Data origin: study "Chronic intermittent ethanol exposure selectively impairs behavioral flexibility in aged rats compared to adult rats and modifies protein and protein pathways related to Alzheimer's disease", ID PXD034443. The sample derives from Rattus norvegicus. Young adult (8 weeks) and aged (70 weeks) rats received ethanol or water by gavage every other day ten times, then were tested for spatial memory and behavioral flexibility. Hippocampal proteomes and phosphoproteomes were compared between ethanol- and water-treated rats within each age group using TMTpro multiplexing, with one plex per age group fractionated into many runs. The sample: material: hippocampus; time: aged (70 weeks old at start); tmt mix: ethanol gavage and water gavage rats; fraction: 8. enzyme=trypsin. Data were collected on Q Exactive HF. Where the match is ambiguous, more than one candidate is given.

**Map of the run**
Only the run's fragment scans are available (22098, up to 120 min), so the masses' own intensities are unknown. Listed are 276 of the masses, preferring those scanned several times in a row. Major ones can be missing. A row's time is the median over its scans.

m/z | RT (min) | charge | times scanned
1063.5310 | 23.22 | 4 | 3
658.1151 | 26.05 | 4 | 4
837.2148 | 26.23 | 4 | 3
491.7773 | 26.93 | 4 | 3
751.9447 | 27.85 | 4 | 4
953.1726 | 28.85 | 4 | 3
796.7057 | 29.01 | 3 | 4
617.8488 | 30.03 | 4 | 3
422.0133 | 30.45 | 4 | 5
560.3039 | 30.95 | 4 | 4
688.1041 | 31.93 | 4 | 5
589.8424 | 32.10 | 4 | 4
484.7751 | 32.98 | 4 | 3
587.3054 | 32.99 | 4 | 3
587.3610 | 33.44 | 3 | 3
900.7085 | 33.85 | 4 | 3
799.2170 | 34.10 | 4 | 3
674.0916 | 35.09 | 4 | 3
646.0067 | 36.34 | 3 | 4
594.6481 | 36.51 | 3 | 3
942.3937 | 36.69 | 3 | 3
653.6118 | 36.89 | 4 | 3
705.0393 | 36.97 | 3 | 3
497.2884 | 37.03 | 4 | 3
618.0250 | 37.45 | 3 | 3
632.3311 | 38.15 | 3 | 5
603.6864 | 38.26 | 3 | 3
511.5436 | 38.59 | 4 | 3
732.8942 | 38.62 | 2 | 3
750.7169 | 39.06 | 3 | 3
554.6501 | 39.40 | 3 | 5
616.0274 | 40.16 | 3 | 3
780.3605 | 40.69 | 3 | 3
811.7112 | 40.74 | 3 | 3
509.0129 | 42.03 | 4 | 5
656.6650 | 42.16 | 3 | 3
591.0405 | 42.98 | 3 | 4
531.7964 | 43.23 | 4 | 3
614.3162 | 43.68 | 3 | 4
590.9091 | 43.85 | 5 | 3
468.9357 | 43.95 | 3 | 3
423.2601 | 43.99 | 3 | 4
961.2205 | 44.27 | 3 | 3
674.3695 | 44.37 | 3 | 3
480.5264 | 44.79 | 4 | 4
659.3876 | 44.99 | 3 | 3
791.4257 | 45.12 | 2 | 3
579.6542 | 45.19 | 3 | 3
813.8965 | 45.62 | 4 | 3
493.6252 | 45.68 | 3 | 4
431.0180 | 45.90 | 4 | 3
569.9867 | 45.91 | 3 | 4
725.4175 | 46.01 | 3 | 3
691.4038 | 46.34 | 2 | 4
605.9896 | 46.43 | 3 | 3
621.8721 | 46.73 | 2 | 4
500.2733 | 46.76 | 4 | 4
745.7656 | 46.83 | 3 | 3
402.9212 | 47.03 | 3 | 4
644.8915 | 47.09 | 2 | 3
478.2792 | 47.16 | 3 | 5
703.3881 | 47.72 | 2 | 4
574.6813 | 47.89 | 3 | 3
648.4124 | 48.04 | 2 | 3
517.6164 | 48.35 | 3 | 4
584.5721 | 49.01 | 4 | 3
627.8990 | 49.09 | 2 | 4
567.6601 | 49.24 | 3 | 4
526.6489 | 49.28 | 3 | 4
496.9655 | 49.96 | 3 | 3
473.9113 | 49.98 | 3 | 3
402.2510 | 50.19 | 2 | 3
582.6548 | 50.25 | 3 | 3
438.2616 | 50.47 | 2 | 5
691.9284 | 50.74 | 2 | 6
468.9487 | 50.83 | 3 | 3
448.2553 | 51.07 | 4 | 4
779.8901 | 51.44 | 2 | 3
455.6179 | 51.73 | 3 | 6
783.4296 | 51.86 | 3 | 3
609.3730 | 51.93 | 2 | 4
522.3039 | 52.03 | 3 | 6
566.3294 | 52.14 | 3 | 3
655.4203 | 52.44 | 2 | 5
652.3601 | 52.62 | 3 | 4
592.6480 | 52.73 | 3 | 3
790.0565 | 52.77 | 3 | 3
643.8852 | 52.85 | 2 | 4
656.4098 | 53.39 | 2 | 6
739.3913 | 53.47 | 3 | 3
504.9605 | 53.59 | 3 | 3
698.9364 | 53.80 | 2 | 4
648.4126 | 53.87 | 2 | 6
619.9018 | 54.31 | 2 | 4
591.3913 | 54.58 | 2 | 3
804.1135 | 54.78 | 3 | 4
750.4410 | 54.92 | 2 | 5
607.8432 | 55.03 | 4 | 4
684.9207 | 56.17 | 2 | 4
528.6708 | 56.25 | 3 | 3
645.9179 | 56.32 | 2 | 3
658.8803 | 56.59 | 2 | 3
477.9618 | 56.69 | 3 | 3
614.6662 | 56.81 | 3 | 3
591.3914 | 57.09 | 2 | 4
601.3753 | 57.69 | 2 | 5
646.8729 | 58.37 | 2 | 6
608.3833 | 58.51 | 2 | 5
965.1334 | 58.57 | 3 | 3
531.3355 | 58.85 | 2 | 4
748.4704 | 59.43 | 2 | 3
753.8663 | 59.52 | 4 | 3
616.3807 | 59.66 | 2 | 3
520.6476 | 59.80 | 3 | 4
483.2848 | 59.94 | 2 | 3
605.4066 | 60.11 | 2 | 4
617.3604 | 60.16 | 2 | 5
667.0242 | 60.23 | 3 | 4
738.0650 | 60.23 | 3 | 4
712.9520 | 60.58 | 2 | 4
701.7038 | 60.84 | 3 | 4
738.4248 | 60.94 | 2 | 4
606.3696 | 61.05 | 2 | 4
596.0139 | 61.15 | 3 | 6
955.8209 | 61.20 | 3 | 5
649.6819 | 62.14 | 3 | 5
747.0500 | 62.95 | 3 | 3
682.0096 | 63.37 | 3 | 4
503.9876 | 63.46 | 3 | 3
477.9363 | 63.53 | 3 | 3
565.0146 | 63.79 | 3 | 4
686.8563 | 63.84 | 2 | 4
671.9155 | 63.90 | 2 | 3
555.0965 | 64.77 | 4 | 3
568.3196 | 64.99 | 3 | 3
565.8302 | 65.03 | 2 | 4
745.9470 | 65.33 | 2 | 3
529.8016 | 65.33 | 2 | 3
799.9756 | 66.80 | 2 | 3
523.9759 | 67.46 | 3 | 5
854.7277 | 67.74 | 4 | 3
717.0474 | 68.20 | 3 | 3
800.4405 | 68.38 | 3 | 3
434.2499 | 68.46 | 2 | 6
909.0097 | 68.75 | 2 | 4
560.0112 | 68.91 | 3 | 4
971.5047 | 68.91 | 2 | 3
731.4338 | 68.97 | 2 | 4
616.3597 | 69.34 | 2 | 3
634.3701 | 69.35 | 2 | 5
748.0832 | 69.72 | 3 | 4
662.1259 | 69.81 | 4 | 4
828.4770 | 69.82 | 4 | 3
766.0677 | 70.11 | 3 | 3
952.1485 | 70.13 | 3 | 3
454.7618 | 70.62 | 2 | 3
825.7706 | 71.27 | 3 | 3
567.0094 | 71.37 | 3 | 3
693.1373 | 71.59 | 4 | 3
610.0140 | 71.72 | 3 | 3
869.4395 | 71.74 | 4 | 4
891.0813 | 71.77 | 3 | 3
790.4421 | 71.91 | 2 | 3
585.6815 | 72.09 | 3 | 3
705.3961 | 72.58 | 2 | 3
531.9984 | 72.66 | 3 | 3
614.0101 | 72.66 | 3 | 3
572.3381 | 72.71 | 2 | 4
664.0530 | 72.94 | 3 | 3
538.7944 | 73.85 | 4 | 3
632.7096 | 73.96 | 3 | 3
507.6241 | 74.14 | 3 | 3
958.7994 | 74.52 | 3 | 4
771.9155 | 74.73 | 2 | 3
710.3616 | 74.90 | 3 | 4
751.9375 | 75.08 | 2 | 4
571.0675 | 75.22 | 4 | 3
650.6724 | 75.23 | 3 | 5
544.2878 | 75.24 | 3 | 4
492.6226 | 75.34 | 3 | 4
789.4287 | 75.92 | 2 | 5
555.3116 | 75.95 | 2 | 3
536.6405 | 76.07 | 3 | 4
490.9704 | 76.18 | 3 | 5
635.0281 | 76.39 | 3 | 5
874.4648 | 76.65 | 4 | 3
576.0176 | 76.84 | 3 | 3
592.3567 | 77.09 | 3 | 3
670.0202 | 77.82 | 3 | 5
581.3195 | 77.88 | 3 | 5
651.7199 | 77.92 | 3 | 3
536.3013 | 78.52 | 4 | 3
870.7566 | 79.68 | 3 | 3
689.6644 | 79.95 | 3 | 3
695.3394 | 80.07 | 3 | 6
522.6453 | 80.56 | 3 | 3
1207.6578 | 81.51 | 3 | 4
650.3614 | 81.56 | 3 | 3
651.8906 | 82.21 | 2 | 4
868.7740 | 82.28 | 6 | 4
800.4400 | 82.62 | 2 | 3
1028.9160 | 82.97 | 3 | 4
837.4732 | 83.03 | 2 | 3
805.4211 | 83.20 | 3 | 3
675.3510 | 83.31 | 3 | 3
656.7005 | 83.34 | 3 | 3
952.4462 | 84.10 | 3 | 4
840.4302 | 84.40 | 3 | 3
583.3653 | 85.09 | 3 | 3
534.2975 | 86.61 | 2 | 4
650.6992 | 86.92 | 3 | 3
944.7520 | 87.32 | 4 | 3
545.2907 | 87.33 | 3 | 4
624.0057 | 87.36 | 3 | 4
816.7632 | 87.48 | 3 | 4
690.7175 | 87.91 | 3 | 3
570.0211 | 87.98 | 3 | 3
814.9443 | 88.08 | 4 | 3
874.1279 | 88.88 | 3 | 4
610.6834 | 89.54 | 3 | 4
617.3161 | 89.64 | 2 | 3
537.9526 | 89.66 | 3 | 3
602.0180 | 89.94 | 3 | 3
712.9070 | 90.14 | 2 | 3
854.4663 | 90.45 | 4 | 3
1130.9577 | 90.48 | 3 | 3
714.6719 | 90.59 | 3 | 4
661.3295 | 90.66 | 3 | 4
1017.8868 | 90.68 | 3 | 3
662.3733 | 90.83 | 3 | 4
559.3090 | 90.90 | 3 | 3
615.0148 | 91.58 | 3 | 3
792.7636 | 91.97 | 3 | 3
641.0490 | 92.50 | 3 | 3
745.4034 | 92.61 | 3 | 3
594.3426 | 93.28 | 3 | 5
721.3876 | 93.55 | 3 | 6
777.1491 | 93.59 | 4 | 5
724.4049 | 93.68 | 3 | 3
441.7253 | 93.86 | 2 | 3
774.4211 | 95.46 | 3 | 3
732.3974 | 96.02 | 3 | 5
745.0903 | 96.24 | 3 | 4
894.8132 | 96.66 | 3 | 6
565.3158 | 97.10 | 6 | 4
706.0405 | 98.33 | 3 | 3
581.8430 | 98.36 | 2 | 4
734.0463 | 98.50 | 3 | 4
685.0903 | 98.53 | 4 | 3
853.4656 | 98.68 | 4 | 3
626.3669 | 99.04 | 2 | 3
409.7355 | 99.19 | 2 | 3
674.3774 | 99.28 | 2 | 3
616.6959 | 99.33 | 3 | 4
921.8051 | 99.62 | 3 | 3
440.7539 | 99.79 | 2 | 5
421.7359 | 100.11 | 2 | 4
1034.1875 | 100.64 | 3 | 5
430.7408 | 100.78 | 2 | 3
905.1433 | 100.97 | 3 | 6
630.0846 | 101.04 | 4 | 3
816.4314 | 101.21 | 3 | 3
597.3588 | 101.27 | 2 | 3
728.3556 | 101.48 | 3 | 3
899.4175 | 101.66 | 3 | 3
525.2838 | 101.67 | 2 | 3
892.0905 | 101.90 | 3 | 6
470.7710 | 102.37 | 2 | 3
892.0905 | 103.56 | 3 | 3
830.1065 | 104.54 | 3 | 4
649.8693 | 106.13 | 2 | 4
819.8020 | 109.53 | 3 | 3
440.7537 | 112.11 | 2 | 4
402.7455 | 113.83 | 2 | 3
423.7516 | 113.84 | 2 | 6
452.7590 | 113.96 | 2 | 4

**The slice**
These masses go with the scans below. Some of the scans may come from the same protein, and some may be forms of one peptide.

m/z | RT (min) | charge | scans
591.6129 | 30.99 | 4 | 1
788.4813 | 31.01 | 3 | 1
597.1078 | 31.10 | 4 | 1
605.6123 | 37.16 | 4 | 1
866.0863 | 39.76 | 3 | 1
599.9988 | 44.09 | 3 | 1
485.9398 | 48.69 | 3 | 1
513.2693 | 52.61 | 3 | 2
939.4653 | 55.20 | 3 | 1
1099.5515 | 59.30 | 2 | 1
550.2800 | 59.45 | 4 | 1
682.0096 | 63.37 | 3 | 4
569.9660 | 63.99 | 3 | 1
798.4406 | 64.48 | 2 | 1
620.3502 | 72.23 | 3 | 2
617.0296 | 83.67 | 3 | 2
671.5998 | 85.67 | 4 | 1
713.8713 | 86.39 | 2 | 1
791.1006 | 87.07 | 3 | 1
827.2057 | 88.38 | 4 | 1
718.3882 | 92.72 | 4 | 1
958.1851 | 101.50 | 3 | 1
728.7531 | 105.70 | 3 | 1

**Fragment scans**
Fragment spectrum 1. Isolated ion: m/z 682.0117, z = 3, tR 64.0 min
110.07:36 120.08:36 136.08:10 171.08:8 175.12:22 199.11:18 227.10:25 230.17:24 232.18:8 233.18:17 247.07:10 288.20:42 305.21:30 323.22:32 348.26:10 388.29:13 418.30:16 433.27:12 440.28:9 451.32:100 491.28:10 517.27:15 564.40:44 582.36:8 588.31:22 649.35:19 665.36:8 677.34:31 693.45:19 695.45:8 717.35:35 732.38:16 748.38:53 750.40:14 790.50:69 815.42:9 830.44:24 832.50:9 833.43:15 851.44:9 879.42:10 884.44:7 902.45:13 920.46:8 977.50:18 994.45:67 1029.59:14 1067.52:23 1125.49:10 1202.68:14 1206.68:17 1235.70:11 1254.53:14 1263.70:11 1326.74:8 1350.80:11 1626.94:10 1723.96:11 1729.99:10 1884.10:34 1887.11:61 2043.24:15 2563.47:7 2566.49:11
Proposed sequence: (tmtpro)-QEDAMDMEPEIK(tmtpro) 0.99
Assigned peaks: 305.21: whole tag, 433.27: b1+, 451.32: y1+, 564.40: y2+, 649.35: a3+, 677.34: b3+, 693.45: y3+, 748.38: b4+, 790.50: y4+, 879.42: b5+, 994.45: b6+, 1125.49: b7+, 1254.53: b8+

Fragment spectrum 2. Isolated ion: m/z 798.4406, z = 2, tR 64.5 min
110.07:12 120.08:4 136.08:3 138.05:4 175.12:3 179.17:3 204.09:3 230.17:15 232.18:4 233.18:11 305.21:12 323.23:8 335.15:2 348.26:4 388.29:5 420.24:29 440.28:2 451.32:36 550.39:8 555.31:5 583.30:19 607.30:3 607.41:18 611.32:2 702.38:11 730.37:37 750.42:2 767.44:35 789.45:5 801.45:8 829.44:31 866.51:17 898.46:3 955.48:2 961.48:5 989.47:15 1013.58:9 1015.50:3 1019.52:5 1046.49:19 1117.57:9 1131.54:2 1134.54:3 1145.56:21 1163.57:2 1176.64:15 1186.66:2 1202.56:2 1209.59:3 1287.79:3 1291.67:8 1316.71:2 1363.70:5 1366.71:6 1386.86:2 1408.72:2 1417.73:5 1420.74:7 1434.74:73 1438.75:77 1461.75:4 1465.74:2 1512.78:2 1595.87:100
Proposed sequence: (tmtpro)-DYFVC(cam)GVK(tmtpro) 0.99
Assigned peaks: 120.08: immonium F, 136.08: immonium Y, 305.21: whole tag, 420.24: b1+, 451.32: y1+, 550.39: y2+, 555.31: a2+, 583.30: b2+, 607.41: y3+, 702.38: a3+, 730.37: b3+, 750.42: y4-NH3+, 767.44: y4+, 801.45: a4+, 829.44: b4+, 866.51: y5+, 961.48: a5+, 989.47: b5+, 1013.58: y6+, 1046.49: b6+, 1117.57: a7+, 1145.56: b7+, 1176.64: y7+, 1595.87: precursor+

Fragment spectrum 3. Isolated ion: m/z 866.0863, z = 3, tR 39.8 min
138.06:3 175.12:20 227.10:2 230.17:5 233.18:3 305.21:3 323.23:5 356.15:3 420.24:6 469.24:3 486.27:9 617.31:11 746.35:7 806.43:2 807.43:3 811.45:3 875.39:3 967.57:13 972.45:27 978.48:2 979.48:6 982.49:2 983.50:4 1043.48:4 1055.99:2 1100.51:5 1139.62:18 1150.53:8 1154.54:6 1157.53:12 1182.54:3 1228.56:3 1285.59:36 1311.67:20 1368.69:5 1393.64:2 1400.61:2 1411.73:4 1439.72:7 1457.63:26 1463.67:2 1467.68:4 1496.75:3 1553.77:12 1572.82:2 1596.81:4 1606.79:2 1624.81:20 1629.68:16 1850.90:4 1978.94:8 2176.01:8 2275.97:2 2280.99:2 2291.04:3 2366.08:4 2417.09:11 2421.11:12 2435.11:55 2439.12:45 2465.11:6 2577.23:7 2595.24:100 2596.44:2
Proposed sequence: (tmtpro)-DK(tmtpro)DGDGDGAGGAPEEMPVDR 0.99
Assigned peaks: 175.12: y1+, 227.10: PE internal, 305.21: whole tag, 356.15: PEE internal, 420.24: b1+, 469.24: y4-NH3+, 486.27: y4+, 617.31: y5+, 746.35: y6+, 875.39: y7+, 967.57: b3+, 972.45: y8+, 1043.48: y9+, 1055.99: b16++, 1100.51: y10+, 1139.62: b5+, 1157.53: y11+, 1228.56: y12+, 1285.59: y13+, 1311.67: b7+, 1368.69: b8+, 1400.61: y14+, 1411.73: a9+, 1439.72: b9+, 1457.63: y15+, 1496.75: b10+, 1553.77: b11+, 1596.81: a12+, 1606.79: b12-H2O+, 1624.81: b12+, 1629.68: y17+, 1850.90: b14+

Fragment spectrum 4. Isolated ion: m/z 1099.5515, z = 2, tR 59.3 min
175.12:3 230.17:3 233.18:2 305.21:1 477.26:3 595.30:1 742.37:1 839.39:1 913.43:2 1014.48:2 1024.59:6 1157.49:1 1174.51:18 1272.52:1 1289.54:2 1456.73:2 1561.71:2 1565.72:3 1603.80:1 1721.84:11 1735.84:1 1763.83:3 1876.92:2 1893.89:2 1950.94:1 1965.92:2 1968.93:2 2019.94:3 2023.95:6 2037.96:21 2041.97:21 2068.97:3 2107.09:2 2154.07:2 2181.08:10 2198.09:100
Proposed sequence: (tmtpro)-GDK(tmtpro)DC(cam)TGNFC(cam)LFR 0.99
Assigned peaks: 175.12: y1+, 305.21: whole tag, 477.26: b2+, 595.30: y4+, 742.37: y5+, 839.39: y6-NH3+, 913.43: y7+, 1014.48: y8+, 1024.59: b4+, 1157.49: y9-NH3+, 1174.51: y9+, 1272.52: y10-NH3+, 1289.54: y10+, 1456.73: b8+, 1603.80: b9+, 1721.84: y11+, 1735.84: a10+, 1763.83: b10+, 1876.92: b11+, 2198.09: precursor+

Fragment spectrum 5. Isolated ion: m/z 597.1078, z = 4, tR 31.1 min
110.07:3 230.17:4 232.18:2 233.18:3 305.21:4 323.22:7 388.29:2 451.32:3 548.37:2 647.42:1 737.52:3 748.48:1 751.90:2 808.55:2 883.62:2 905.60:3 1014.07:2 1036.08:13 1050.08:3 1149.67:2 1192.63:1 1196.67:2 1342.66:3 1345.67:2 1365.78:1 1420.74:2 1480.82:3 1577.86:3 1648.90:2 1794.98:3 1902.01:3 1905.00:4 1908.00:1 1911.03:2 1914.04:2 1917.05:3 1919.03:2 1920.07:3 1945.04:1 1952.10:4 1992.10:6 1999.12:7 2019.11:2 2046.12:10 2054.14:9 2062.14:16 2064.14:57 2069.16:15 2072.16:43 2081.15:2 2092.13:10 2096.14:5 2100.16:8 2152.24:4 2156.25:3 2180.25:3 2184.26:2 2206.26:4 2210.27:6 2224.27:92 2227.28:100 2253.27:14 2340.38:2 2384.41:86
Proposed sequence: (tmtpro)-K(tmtpro)APTTEEDK(tmtpro)K(tmtpro) plus a sodium ion in place of a proton (+21.982 Da), site not determined 0.40; or something else 0.60
Assigned peaks: 305.21: whole tag, 451.32: y1+, 737.52: b1+, 751.90: b8++, 808.55: b2+, 883.62: y2+, 905.60: b3+, 1149.67: y4+, 1365.78: b7+, 1480.82: y7+, 1577.86: y8+, 1648.90: y9+

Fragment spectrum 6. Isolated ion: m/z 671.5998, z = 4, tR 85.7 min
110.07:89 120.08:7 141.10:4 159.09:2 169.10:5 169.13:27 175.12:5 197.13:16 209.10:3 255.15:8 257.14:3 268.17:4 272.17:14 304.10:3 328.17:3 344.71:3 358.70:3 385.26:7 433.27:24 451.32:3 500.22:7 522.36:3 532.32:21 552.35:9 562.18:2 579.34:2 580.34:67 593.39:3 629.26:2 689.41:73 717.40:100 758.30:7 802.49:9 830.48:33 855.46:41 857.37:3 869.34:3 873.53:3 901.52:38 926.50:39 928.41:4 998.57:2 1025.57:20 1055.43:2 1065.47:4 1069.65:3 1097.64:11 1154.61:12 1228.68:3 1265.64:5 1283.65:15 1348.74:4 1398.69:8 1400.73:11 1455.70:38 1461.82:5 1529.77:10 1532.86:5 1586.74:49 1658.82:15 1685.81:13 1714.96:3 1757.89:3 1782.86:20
Proposed sequence: (tmtpro)-QFHLAPVMGDEEVAHWFLPR 0.99
Assigned peaks: 110.07: immonium H, 120.08: immonium F, 141.10: AP-CO internal, 159.09: immonium W, 169.10: AP internal, 169.13: PV-CO internal, 175.12: y1+, 197.13: PV internal, 209.10: AH internal, 255.15: y2-NH3+, 268.17: APV internal, 272.17: y2+, 304.10: MGD internal, 328.17: PVM internal, 385.26: y3+, 433.27: b1+, 500.22: PVMGD internal, 532.32: y4+, 552.35: a2+, 580.34: b2+, 629.26: PVMGDE internal, 689.41: a3+, 717.40: b3+, 802.49: a4+, 830.48: b4+, 855.46: y6+, 873.53: a5+, 901.52: b5+, 926.50: y7+, 998.57: b6+, 1025.57: y8+, 1069.65: a7+, 1097.64: b7+, 1154.61: y9+, 1228.68: b8+, 1265.64: y10-H2O+, 1283.65: y10+, 1398.69: y11+, 1400.73: b10+, 1455.70: y12+, 1529.77: b11+, 1586.74: y13+, 1658.82: b12+, 1685.81: y14+, 1757.89: b13+, 1782.86: y15+

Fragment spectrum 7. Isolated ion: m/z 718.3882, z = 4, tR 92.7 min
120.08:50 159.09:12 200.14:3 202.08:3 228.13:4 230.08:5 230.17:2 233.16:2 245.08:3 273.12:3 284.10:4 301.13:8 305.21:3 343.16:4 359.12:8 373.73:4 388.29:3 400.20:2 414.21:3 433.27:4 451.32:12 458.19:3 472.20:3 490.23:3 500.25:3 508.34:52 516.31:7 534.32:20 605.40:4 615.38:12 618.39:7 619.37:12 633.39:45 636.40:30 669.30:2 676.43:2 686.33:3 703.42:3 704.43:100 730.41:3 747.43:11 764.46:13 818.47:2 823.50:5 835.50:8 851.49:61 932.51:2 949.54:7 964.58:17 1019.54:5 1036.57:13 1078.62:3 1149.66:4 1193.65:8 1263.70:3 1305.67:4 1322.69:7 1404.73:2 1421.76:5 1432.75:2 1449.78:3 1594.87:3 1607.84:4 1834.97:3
Proposed sequence: (tmtpro)-GATVAFLNDEVWNLSNAQQGK(tmtpro) 0.99
Assigned peaks: 120.08: immonium F, 159.09: immonium W, 200.14: LN-CO internal, 202.08: SN internal, 228.13: LN internal, 230.08: ND internal, 245.08: DE internal, 273.12: SNA internal, 301.13: WN internal, 305.21: whole tag, 343.16: LND internal, 359.12: NDE internal, 400.20: VWN internal, 414.21: WNL internal, 433.27: b2+, 451.32: y1+, 458.19: NDEV internal, 472.20: LNDE internal, 490.23: FLND internal, 508.34: y2+, 516.31: b3-H2O+, 534.32: b3+, 605.40: a4+, 615.38: b4-H2O+, 618.39: y3-H2O+, 619.37: y3-NH3+, 633.39: b4+, 636.40: y3+, 676.43: a5+, 704.43: b5+, 747.43: y4-NH3+, 764.46: y4+, 818.47: y5-NH3+, 823.50: a6+, 835.50: y5+, 851.49: b6+, 932.51: y6-NH3+, 949.54: y6+, 964.58: b7+, 1019.54: y7-NH3+, 1036.57: y7+, 1078.62: b8+, 1149.66: y8+, 1193.65: b9+, 1263.70: y9+, 1305.67: b10-NH3+, 1322.69: b10+, 1404.73: b11-NH3+, 1421.76: b11+, 1432.75: y10-NH3+, 1449.78: y10+, 1607.84: b12+, 1834.97: b14+

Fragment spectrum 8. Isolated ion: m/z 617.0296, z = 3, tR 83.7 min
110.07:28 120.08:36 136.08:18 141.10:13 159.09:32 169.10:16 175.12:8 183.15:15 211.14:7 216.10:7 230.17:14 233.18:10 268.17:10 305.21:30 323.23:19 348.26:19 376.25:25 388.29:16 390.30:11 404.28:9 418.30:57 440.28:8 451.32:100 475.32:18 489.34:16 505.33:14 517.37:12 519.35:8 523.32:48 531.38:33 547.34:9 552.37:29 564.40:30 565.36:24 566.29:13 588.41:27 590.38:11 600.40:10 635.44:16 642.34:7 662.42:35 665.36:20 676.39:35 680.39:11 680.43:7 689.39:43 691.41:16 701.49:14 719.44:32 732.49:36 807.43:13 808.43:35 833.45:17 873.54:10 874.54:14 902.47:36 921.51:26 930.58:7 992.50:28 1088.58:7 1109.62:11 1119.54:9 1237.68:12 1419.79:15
Proposed sequence: (tmtpro)-IEEMLPLGPNK(tmtpro) 0.99
Assigned peaks: 268.17: PLG internal, 305.21: whole tag, 390.30: a1+, 418.30: b1+, 451.32: y1+, 519.35: a2+, 547.34: b2+, 565.36: y2+, 662.42: y3+, 676.39: b3+, 719.44: y4+, 807.43: b4+

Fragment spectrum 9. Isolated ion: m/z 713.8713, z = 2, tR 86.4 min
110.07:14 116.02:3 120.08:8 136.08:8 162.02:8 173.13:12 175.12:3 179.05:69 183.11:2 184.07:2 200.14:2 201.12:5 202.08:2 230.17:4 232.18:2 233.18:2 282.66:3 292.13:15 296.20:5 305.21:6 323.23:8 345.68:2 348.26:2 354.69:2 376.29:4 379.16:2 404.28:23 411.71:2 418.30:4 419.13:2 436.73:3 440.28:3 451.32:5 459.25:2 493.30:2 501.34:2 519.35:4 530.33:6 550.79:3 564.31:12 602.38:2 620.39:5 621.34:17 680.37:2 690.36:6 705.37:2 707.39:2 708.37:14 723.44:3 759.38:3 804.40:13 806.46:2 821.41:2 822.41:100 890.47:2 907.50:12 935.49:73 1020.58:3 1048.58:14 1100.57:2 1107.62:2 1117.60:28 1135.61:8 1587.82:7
Proposed sequence: (tmtpro)-VC(cam)GSNLLSIC(cam) 0.99
Assigned peaks: 173.13: LS-CO internal, 179.05: y1+, 183.11: LS-H2O internal, 184.07: SN-H2O internal, 201.12: LS internal, 202.08: SN internal, 292.13: y2+, 305.21: whole tag, 376.29: a1+, 379.16: y3+, 404.28: b1+, 419.13: C(cam)GSN internal, 564.31: b2+, 621.34: b3+, 680.37: a4+, 690.36: b4-H2O+, 708.37: b4+, 804.40: b5-H2O+, 822.41: b5+, 907.50: a6+, 935.49: b6+, 1020.58: a7+, 1048.58: b7+, 1107.62: a8+, 1117.60: b8-H2O+, 1135.61: b8+

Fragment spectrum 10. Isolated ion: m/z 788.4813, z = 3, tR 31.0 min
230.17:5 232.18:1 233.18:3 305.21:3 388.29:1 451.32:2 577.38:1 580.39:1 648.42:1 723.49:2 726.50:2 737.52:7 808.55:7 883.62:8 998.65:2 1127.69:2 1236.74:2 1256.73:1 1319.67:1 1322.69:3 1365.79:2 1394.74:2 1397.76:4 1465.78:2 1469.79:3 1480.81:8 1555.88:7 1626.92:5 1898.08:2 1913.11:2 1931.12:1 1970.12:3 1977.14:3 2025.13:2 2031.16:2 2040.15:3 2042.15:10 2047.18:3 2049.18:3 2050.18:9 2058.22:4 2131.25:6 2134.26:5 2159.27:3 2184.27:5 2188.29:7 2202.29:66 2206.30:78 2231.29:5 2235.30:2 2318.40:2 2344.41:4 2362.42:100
Proposed sequence: (tmtpro)-K(tmtpro)APTTEEDK(tmtpro)K(tmtpro) 0.90
Assigned peaks: 305.21: whole tag, 451.32: y1+, 737.52: b1+, 808.55: b2+, 883.62: y2+, 998.65: y3+, 1127.69: y4+, 1236.74: b6+, 1256.73: y5+, 1365.79: b7+, 1480.81: b8+, 1555.88: y8+, 1626.92: y9+, 1913.11: b9+

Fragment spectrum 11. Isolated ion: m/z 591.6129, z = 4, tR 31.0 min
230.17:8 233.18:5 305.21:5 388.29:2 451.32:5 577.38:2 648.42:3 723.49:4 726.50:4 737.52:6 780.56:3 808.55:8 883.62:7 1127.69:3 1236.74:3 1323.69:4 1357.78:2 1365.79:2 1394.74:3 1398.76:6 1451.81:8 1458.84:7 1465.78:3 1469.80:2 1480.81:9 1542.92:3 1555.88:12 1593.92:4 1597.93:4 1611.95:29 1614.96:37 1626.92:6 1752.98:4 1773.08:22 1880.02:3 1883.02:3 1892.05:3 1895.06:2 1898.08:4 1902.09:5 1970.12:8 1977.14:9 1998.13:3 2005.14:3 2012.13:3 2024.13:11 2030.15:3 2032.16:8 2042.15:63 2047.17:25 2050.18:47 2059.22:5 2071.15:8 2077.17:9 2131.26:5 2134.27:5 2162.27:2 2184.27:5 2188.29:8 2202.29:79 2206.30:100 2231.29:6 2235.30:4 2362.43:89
The same neutral mass as scan 10, at another charge and at about the same time. The peaks in common include that scan's b6+, b7+, b8+, y1+, y2+, y4+, y8+ and y9+.
Proposed sequence: (tmtpro)-K(tmtpro)APTTEEDK(tmtpro)K(tmtpro) 0.90
Assigned peaks: 305.21: whole tag, 451.32: y1+, 737.52: b1+, 780.56: a2+, 808.55: b2+, 883.62: y2+, 1127.69: y4+, 1236.74: b6+, 1357.78: y6+, 1365.79: b7+, 1458.84: y7+, 1480.81: b8+, 1555.88: y8+, 1626.92: y9+

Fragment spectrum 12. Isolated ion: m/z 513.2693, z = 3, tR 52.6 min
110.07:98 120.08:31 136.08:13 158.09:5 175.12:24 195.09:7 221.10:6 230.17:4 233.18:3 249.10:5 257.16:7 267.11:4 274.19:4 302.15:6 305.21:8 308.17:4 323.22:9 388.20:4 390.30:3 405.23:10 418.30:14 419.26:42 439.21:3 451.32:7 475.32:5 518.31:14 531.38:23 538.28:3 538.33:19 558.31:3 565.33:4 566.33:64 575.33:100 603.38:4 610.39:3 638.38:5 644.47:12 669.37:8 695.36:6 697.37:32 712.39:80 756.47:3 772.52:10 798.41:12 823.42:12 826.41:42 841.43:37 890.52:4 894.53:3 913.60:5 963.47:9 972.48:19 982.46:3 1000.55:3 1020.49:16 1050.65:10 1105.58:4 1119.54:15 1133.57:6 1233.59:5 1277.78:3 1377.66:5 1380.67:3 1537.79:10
Proposed sequence: (tmtpro)-NFMEHGLMVR 0.99
Assigned peaks: 110.07: immonium H, 120.08: immonium F, 158.09: y1-NH3+, 175.12: y1+, 195.09: HG internal, 249.10: EH-H2O internal, 257.16: y2-NH3+, 267.11: EH internal, 274.19: y2+, 302.15: GLM internal, 305.21: whole tag, 308.17: HGL internal, 388.20: y3-NH3+, 405.23: y3+, 419.26: b1+, 439.21: HGLM internal, 518.31: y4+, 538.33: a2+, 558.31: y5-NH3+, 566.33: b2+, 575.33: y5+, 669.37: a3+, 695.36: y6-NH3+, 697.37: b3+, 712.39: y6+, 798.41: a4+, 823.42: y7-H2O+, 826.41: b4+, 841.43: y7+, 963.47: b5+, 972.48: y8+, 1020.49: b6+, 1105.58: a7+, 1119.54: y9+, 1133.57: b7+, 1537.79: precursor+

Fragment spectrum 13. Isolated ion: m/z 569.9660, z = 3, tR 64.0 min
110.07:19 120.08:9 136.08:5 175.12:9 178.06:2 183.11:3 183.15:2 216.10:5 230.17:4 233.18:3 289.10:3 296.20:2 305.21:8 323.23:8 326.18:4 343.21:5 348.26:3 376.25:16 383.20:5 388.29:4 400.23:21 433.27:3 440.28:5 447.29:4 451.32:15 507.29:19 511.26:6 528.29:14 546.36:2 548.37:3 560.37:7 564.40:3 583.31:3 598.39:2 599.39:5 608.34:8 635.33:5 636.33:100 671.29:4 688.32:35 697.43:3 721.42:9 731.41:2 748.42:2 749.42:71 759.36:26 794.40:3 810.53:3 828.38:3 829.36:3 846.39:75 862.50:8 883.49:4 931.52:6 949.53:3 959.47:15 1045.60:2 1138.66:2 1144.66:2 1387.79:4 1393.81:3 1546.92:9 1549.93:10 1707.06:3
Proposed sequence: (tmtpro)-AMELLSAC(cam)QGPAR 0.99
Assigned peaks: 175.12: y1+, 289.10: C(cam)Q internal, 305.21: whole tag, 326.18: y3-NH3+, 343.21: y3+, 348.26: a1+, 376.25: b1+, 383.20: y4-NH3+, 400.23: y4+, 507.29: b2+, 511.26: y5-NH3+, 528.29: y5+, 608.34: a3+, 636.33: b3+, 671.29: y6-NH3+, 688.32: y6+, 721.42: a4+, 731.41: b4-H2O+, 749.42: b4+, 759.36: y7+, 828.38: y8-H2O+, 829.36: y8-NH3+, 846.39: y8+, 862.50: b5+, 931.52: b6-H2O+, 949.53: b6+, 959.47: y9+

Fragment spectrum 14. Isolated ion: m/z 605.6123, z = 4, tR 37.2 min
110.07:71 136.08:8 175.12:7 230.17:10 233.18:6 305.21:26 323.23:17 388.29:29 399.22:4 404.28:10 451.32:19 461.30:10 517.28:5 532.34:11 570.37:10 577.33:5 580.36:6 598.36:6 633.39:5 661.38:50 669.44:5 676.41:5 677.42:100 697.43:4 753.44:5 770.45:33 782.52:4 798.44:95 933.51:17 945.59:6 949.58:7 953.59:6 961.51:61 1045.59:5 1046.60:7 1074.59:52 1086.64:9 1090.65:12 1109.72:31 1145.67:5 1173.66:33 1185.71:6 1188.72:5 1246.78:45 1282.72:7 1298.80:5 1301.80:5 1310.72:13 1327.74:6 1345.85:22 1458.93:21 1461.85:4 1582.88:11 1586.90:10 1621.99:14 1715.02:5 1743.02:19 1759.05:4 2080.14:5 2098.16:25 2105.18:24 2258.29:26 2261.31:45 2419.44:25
Proposed sequence: (tmtpro)-VQEHYLVHK(tmtpro)PEK(tmtpro) 0.99
Assigned peaks: 110.07: immonium H, 136.08: immonium Y, 305.21: whole tag, 404.28: b1+, 451.32: y1+, 532.34: b2+, 570.37: HK(tmtpro) internal, 580.36: y2+, 633.39: a3+, 661.38: b3+, 669.44: VHK(tmtpro) internal, 677.42: y3+, 770.45: a4+, 782.52: LVHK(tmtpro) internal, 798.44: b4+, 933.51: a5+, 961.51: b5+, 1046.60: a6+, 1074.59: b6+, 1109.72: y4+, 1145.67: a7+, 1173.66: b7+, 1246.78: y5+, 1282.72: a8+, 1310.72: b8+, 1345.85: y6+, 1458.93: y7+, 1621.99: y8+, 1715.02: a9+, 1743.02: b9+, 1759.05: y9+, 2419.44: precursor+

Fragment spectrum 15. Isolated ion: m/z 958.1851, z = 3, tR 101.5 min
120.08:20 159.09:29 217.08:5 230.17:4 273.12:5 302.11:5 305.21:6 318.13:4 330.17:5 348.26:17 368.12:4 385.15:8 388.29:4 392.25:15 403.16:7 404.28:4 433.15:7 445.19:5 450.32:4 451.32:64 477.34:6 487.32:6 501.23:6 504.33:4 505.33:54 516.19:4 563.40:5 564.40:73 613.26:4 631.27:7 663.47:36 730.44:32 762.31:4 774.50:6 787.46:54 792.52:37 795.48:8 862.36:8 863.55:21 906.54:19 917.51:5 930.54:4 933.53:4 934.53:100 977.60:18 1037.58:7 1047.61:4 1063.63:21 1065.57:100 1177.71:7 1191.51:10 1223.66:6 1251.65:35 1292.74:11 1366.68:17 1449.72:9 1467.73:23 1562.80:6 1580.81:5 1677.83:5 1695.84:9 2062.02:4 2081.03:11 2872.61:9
Proposed sequence: (tmtpro)-SLPQGFMWDTLDLSNAEVLK(tmtpro) 0.99
Assigned peaks: 120.08: immonium F, 159.09: immonium W, 217.08: DT internal, 273.12: SNA internal, 302.11: WD internal, 305.21: whole tag, 318.13: MW internal, 330.17: DTL internal, 385.15: WDT-H2O internal, 392.25: b1+, 403.16: WDT internal, 433.15: MWD internal, 445.19: DTLD internal, 451.32: y1+, 477.34: a2+, 487.32: b2-H2O+, 505.33: b2+, 564.40: y2+, 663.47: y3+, 730.44: b4+, 774.50: y4-H2O+, 787.46: b5+, 792.52: y4+, 863.55: y5+, 906.54: a6+, 917.51: b6-NH3+, 934.53: b6+, 977.60: y6+, 1037.58: a7+, 1047.61: y7-NH3+, 1065.57: b7+, 1177.71: y8+, 1223.66: a8+, 1251.65: b8+, 1292.74: y9+, 1366.68: b9+, 1449.72: b10-H2O+, 1467.73: b10+, 1562.80: b11-H2O+, 1580.81: b11+, 1677.83: b12-H2O+, 1695.84: b12+, 2081.03: b16+

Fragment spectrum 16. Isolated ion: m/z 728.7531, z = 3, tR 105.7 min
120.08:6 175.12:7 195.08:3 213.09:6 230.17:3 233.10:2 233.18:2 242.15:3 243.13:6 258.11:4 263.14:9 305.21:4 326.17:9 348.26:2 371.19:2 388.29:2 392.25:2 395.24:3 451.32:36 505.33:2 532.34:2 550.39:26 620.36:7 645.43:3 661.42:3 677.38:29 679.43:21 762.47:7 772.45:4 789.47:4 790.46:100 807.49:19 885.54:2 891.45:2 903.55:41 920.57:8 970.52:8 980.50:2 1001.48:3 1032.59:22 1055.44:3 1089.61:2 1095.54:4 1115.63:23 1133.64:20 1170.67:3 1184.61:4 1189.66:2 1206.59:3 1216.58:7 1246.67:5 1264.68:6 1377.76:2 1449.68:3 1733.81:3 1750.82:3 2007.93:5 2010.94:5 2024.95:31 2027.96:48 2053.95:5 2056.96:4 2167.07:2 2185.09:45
Proposed sequence: (tmtpro)-SLDGLLETMIQEVK(tmtpro) 0.99
Assigned peaks: 233.10: TM internal, 242.15: IQ internal, 243.13: LE internal, 258.11: QE internal, 305.21: whole tag, 371.19: IQE internal, 392.25: b1+, 395.24: y4-H2O++, 451.32: y1+, 505.33: b2+, 550.39: y2+, 620.36: b3+, 661.42: y3-H2O+, 677.38: b4+, 679.43: y3+, 762.47: a5+, 772.45: b5-H2O+, 789.47: y4-H2O+, 790.46: b5+, 807.49: y4+, 885.54: b6-H2O+, 903.55: b6+, 920.57: y5+, 1032.59: b7+, 1115.63: b8-H2O+, 1133.64: b8+, 1246.67: b9-H2O+, 1264.68: b9+, 1377.76: b10+

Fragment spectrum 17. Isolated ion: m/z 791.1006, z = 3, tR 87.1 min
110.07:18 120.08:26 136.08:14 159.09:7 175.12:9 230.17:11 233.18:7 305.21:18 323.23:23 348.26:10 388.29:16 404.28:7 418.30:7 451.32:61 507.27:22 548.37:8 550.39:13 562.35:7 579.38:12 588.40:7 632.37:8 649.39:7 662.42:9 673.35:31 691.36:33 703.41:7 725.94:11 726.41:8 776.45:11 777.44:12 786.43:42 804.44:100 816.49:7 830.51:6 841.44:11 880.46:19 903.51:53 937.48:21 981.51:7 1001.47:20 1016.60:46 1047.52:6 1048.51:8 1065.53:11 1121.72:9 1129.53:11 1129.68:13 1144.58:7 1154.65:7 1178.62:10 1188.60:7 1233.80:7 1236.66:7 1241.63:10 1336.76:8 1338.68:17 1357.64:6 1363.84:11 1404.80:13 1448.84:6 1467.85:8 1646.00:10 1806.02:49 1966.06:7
Proposed sequence: (tmtpro)-SDPSIVLLLQC(cam)DM(ox)QK(tmtpro) 0.99
Assigned peaks: 305.21: whole tag, 451.32: y1+, 507.27: b2+, 562.35: y2-NH3+, 579.38: y2+, 662.42: y3-CH4SO+, 673.35: b4-H2O+, 691.36: b4+, 726.41: y3+, 776.45: a5+, 777.44: y4-CH4SO+, 786.43: b5-H2O+, 804.44: b5+, 841.44: y4+, 903.51: b6+, 937.48: y5-CH4SO+, 981.51: y14-H2O++, 1001.47: y5+, 1016.60: b7+, 1065.53: y6-CH4SO+, 1129.53: y6+, 1129.68: b8+, 1178.62: y7-CH4SO+, 1338.68: y8-NH3+

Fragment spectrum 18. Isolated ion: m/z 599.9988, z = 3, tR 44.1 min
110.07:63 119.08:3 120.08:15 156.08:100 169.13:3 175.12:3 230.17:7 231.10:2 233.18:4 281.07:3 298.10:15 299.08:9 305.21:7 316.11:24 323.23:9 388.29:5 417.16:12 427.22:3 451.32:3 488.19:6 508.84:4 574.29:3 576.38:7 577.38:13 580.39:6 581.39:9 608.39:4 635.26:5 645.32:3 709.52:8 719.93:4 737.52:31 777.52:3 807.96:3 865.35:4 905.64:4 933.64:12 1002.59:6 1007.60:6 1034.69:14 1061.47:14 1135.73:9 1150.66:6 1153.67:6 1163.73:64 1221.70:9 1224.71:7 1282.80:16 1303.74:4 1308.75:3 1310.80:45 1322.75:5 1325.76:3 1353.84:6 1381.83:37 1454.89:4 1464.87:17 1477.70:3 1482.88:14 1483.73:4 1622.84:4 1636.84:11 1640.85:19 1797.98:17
Proposed sequence: (tmtpro)-K(tmtpro)PVTEFATC(cam)H 0.99
Assigned peaks: 110.07: immonium H, 120.08: immonium F, 156.08: y1+, 231.10: TE internal, 298.10: y2-H2O+, 305.21: whole tag, 316.11: y2+, 417.16: y3+, 427.22: PVTE internal, 488.19: y4+, 508.84: b4-H2O++, 574.29: PVTEF internal, 635.26: y5+, 645.32: PVTEFA internal, 709.52: a1+, 737.52: b1+, 865.35: y7+, 905.64: a3+, 933.64: b3+, 1034.69: b4+, 1061.47: y9+, 1135.73: a5+, 1163.73: b5+, 1282.80: a6+, 1310.80: b6+, 1353.84: a7+, 1381.83: b7+, 1454.89: a8+, 1464.87: b8-H2O+, 1482.88: b8+, 1797.98: precursor+

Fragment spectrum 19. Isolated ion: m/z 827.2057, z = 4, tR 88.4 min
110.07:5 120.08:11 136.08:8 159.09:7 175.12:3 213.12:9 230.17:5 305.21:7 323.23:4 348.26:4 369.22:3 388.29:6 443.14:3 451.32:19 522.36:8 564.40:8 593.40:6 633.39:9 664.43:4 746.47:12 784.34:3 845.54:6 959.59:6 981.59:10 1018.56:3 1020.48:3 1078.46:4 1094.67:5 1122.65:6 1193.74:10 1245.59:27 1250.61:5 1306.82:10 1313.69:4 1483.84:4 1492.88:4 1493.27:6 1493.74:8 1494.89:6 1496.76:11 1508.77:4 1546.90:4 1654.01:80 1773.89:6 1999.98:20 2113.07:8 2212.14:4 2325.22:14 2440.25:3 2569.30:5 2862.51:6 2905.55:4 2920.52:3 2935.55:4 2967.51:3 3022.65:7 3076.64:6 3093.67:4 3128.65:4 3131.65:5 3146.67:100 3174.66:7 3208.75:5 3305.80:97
Proposed sequence: (tmtpro)-K(tmtpro)EDLVLPEFLQLPSQRPGSQEAPP plus a sodium ion in place of a proton (+21.982 Da), site not determined 0.40; or something else 0.60
Assigned peaks: 120.08: immonium F, 213.12: y2+, 305.21: whole tag, 981.59: b3+, 1094.67: b4+, 1193.74: b5+, 1306.82: b6+, 1773.89: y16+, 1999.98: y18+, 2113.07: y19+, 2212.14: y20+, 2325.22: y21+, 2440.25: y22+, 2569.30: y23+, 3022.65: b21+, 3076.64: b22-NH3+, 3093.67: b22+, 3305.80: precursor+

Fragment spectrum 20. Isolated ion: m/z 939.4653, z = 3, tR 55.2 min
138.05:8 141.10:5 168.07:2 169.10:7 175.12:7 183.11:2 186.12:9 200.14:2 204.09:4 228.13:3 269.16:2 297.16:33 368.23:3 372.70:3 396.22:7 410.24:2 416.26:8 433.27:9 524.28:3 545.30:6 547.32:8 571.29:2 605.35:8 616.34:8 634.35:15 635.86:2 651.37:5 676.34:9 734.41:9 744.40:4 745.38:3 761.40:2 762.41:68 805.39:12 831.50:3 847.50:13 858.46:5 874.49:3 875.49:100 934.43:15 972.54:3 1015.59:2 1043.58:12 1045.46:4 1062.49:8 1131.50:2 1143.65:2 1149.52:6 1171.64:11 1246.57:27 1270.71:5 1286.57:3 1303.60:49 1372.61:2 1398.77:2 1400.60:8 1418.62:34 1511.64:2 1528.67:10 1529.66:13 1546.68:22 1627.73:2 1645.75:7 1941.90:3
Proposed sequence: (tmtpro)-QNSQLPAQVQN(deam)GPSQEEMEIQR 0.99
Assigned peaks: 141.10: PA-CO internal, 169.10: PA internal, 175.12: y1+, 200.14: QV-CO internal, 228.13: QV internal, 297.16: PAQ internal, 396.22: PAQV internal, 410.24: QLPA internal, 416.26: y3+, 433.27: b1+, 524.28: PAQVQ internal, 545.30: y4+, 547.32: b2+, 616.34: b3-H2O+, 634.35: b3+, 676.34: y5+, 734.41: a4+, 744.40: b4-H2O+, 745.38: b4-NH3+, 762.41: b4+, 805.39: y6+, 847.50: a5+, 858.46: b5-NH3+, 875.49: b5+, 934.43: y7+, 972.54: b6+, 1015.59: a7+, 1043.58: b7+, 1045.46: y8-NH3+, 1062.49: y8+, 1131.50: y9-H2O+, 1143.65: a8+, 1149.52: y9+, 1171.64: b8+, 1246.57: y10+, 1270.71: b9+, 1286.57: y11-NH3+, 1303.60: y11+, 1398.77: b10+, 1400.60: y12-H2O+, 1418.62: y12+, 1528.67: y13-H2O+, 1529.66: y13-NH3+, 1546.68: y13+, 1627.73: y14-H2O+, 1645.75: y14+, 1941.90: y17+

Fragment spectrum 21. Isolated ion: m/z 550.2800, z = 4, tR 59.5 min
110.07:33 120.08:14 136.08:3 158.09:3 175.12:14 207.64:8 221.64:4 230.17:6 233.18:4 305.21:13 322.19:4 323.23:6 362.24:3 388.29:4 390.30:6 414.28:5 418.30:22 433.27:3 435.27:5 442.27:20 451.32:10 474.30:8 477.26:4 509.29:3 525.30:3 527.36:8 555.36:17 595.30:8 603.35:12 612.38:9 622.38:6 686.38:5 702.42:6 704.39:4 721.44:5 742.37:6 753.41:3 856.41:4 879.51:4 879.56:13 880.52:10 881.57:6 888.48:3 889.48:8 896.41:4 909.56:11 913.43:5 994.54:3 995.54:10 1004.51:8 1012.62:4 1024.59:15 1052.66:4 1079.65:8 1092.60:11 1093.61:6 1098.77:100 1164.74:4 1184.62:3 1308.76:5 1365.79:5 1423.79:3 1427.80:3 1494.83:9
Same neutral mass as scan 4, at another charge and at about the same time. Shared peaks include that scan's b2+, b4+, y1+, y4+, y5+ and y7+.
Proposed sequence: (tmtpro)-GDK(tmtpro)DC(cam)TGNFC(cam)LFR 0.99
Assigned peaks: 120.08: immonium F, 158.09: y1-NH3+, 175.12: y1+, 305.21: whole tag, 322.19: y2+, 362.24: b1+, 435.27: y3+, 477.26: b2+, 595.30: y4+, 742.37: y5+, 856.41: y6+, 881.57: a3+, 896.41: y7-NH3+, 909.56: b3+, 913.43: y7+, 1024.59: b4+, 1184.62: b5+

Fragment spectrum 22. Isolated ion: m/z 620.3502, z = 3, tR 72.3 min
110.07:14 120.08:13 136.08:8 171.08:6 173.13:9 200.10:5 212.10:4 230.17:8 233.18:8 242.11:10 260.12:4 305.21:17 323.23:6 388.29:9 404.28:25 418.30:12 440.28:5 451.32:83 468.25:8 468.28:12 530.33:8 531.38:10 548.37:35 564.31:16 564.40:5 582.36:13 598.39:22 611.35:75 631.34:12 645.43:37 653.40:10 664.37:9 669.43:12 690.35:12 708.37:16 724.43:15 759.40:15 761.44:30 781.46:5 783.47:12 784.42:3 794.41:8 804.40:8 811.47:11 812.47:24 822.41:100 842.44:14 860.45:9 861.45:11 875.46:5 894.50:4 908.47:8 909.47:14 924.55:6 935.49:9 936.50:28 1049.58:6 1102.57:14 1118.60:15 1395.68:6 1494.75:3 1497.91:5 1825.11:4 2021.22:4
Compared with scan 9, this peptide measures about 432.30 Da heavier. Shared peaks include scan 9's b1+, b2+, b4+, b5+ and b6+. Moved by the same mass: that scan's y1+ to 611.35 (y2+ here), y2+ to 724.43 (y3+ here), y3+ to 811.47 (y4+ here).
Proposed sequence: (tmtpro)-VC(cam)GSNLLSIC(cam)K(tmtpro) 0.99
Assigned peaks: 305.21: whole tag, 404.28: b1+, 451.32: y1+, 564.31: b2+, 611.35: y2+, 690.35: b4-H2O+, 708.37: b4+, 724.43: y3+, 794.41: a5+, 804.40: b5-H2O+, 811.47: y4+, 822.41: b5+, 924.55: y5+, 935.49: b6+

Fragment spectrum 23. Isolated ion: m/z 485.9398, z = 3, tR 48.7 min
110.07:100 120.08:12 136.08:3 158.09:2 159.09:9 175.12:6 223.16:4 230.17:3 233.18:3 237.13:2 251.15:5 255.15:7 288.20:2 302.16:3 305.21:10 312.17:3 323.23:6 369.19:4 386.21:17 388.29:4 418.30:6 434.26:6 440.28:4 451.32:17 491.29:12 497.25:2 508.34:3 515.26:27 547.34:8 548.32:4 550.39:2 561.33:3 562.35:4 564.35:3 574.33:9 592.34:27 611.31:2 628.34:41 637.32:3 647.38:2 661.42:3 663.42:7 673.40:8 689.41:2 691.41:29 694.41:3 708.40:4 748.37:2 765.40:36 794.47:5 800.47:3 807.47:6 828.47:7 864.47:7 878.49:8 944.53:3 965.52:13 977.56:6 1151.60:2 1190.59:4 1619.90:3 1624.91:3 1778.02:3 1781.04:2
Proposed sequence: (tmtpro)-WTVHLEGGPR 0.99
Assigned peaks: 110.07: immonium H, 158.09: y1-NH3+, 159.09: immonium W, 175.12: y1+, 223.16: HL-CO internal, 237.13: VH internal, 251.15: HL internal, 255.15: y2-NH3+, 305.21: whole tag, 312.17: y3-NH3+, 369.19: y4-NH3+, 386.21: y4+, 491.29: b1+, 497.25: y5-H2O+, 515.26: y5+, 564.35: a2+, 574.33: b2-H2O+, 592.34: b2+, 611.31: y6-NH3+, 628.34: y6+, 663.42: a3+, 673.40: b3-H2O+, 691.41: b3+, 748.37: y7-NH3+, 765.40: y7+, 800.47: a4+, 828.47: b4+, 864.47: y8+, 965.52: y9+

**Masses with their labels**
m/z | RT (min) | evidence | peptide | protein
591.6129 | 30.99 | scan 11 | (tmtpro)-K(tmtpro)APTTEEDK(tmtpro)K(tmtpro) | Eif3c
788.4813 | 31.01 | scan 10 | (tmtpro)-K(tmtpro)APTTEEDK(tmtpro)K(tmtpro) | Eif3c
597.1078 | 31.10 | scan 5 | (tmtpro)-K(tmtpro)APTTEEDK(tmtpro)K(tmtpro) plus a sodium ion in place of a proton (+21.982 Da), site not determined (only a guess) | Eif3c, if the peptide is right
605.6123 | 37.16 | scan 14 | (tmtpro)-VQEHYLVHK(tmtpro)PEK(tmtpro) | Cryzl1
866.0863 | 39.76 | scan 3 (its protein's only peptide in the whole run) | (tmtpro)-DK(tmtpro)DGDGDGAGGAPEEMPVDR | Rxrb (rests on one peptide)
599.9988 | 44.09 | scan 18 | (tmtpro)-K(tmtpro)PVTEFATC(cam)H | Tf
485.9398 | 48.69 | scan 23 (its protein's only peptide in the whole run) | (tmtpro)-WTVHLEGGPR | Klhdc3 (rests on one peptide)
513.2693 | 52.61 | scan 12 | (tmtpro)-NFMEHGLMVR | Uvrag
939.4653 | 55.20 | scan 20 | (tmtpro)-QNSQLPAQVQN(deam)GPSQEEMEIQR | Enah
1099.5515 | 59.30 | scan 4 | (tmtpro)-GDK(tmtpro)DC(cam)TGNFC(cam)LFR | Tf
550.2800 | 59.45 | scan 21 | (tmtpro)-GDK(tmtpro)DC(cam)TGNFC(cam)LFR | Tf
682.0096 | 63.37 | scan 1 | (tmtpro)-QEDAMDMEPEIK(tmtpro) | Fam120b
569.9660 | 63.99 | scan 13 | (tmtpro)-AMELLSAC(cam)QGPAR | Nmt2
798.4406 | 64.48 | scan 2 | (tmtpro)-DYFVC(cam)GVK(tmtpro) | Uvrag
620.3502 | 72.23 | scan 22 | (tmtpro)-VC(cam)GSNLLSIC(cam)K(tmtpro) | Plp1
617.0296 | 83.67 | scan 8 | (tmtpro)-IEEMLPLGPNK(tmtpro) | Fam120b
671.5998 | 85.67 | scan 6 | (tmtpro)-QFHLAPVMGDEEVAHWFLPR | Nmt2
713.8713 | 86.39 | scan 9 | (tmtpro)-VC(cam)GSNLLSIC(cam) | Plp1
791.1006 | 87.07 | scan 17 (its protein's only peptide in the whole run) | (tmtpro)-SDPSIVLLLQC(cam)DM(ox)QK(tmtpro) | Hpcal4 (rests on one peptide)
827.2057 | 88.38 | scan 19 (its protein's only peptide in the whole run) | (tmtpro)-K(tmtpro)EDLVLPEFLQLPSQRPGSQEAPP with a sodium ion in place of a proton (+21.982 Da); the site is not settled (only a guess) | Rgs14, if the peptide is right (rests on one peptide)
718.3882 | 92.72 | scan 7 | (tmtpro)-GATVAFLNDEVWNLSNAQQGK(tmtpro) | Cryzl1
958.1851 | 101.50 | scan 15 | (tmtpro)-SLPQGFMWDTLDLSNAEVLK(tmtpro) | Nmt2
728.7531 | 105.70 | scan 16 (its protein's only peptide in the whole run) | (tmtpro)-SLDGLLETMIQEVK(tmtpro) | Cyp7b1 (rests on one peptide)

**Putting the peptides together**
- Scans 1 and 8: 2 peptides of Constitutive coactivator of peroxisome proliferator-activated receptor gamma (Fam120b, A0A0G2K8J8). These scans cover residues 284-294 and 432-443 of its 789 residues.
- Scans 2 and 12: 2 peptides of Similar to UV radiation resistance associated, isoform CRA_d (Uvrag, A6I6F4). These scans cover residues 337-344 and 455-464 of its 698 residues.
- Scans 4, 18 and 21: 2 peptides of Serotransferrin (Tf, P12346). These scans cover residues 588-597 and 630-642 of its 698 residues.
- Scans 6, 13 and 15: 3 peptides of Glycylpeptide N-tetradecanoyltransferase (Nmt2, A0A8I5ZLL5). These scans cover residues 128-140, 184-203 and 392-411 of its 529 residues.
- Scans 7 and 14: 2 peptides of Crystallin zeta like 1 (Cryzl1, Q5XI39). These scans cover residues 105-116 and 278-298 of its 348 residues.
- Scans 9 and 22: 2 peptides of Myelin proteolipid protein (Plp1, P60203). These scans cover residues 219-229 of its 277 residues.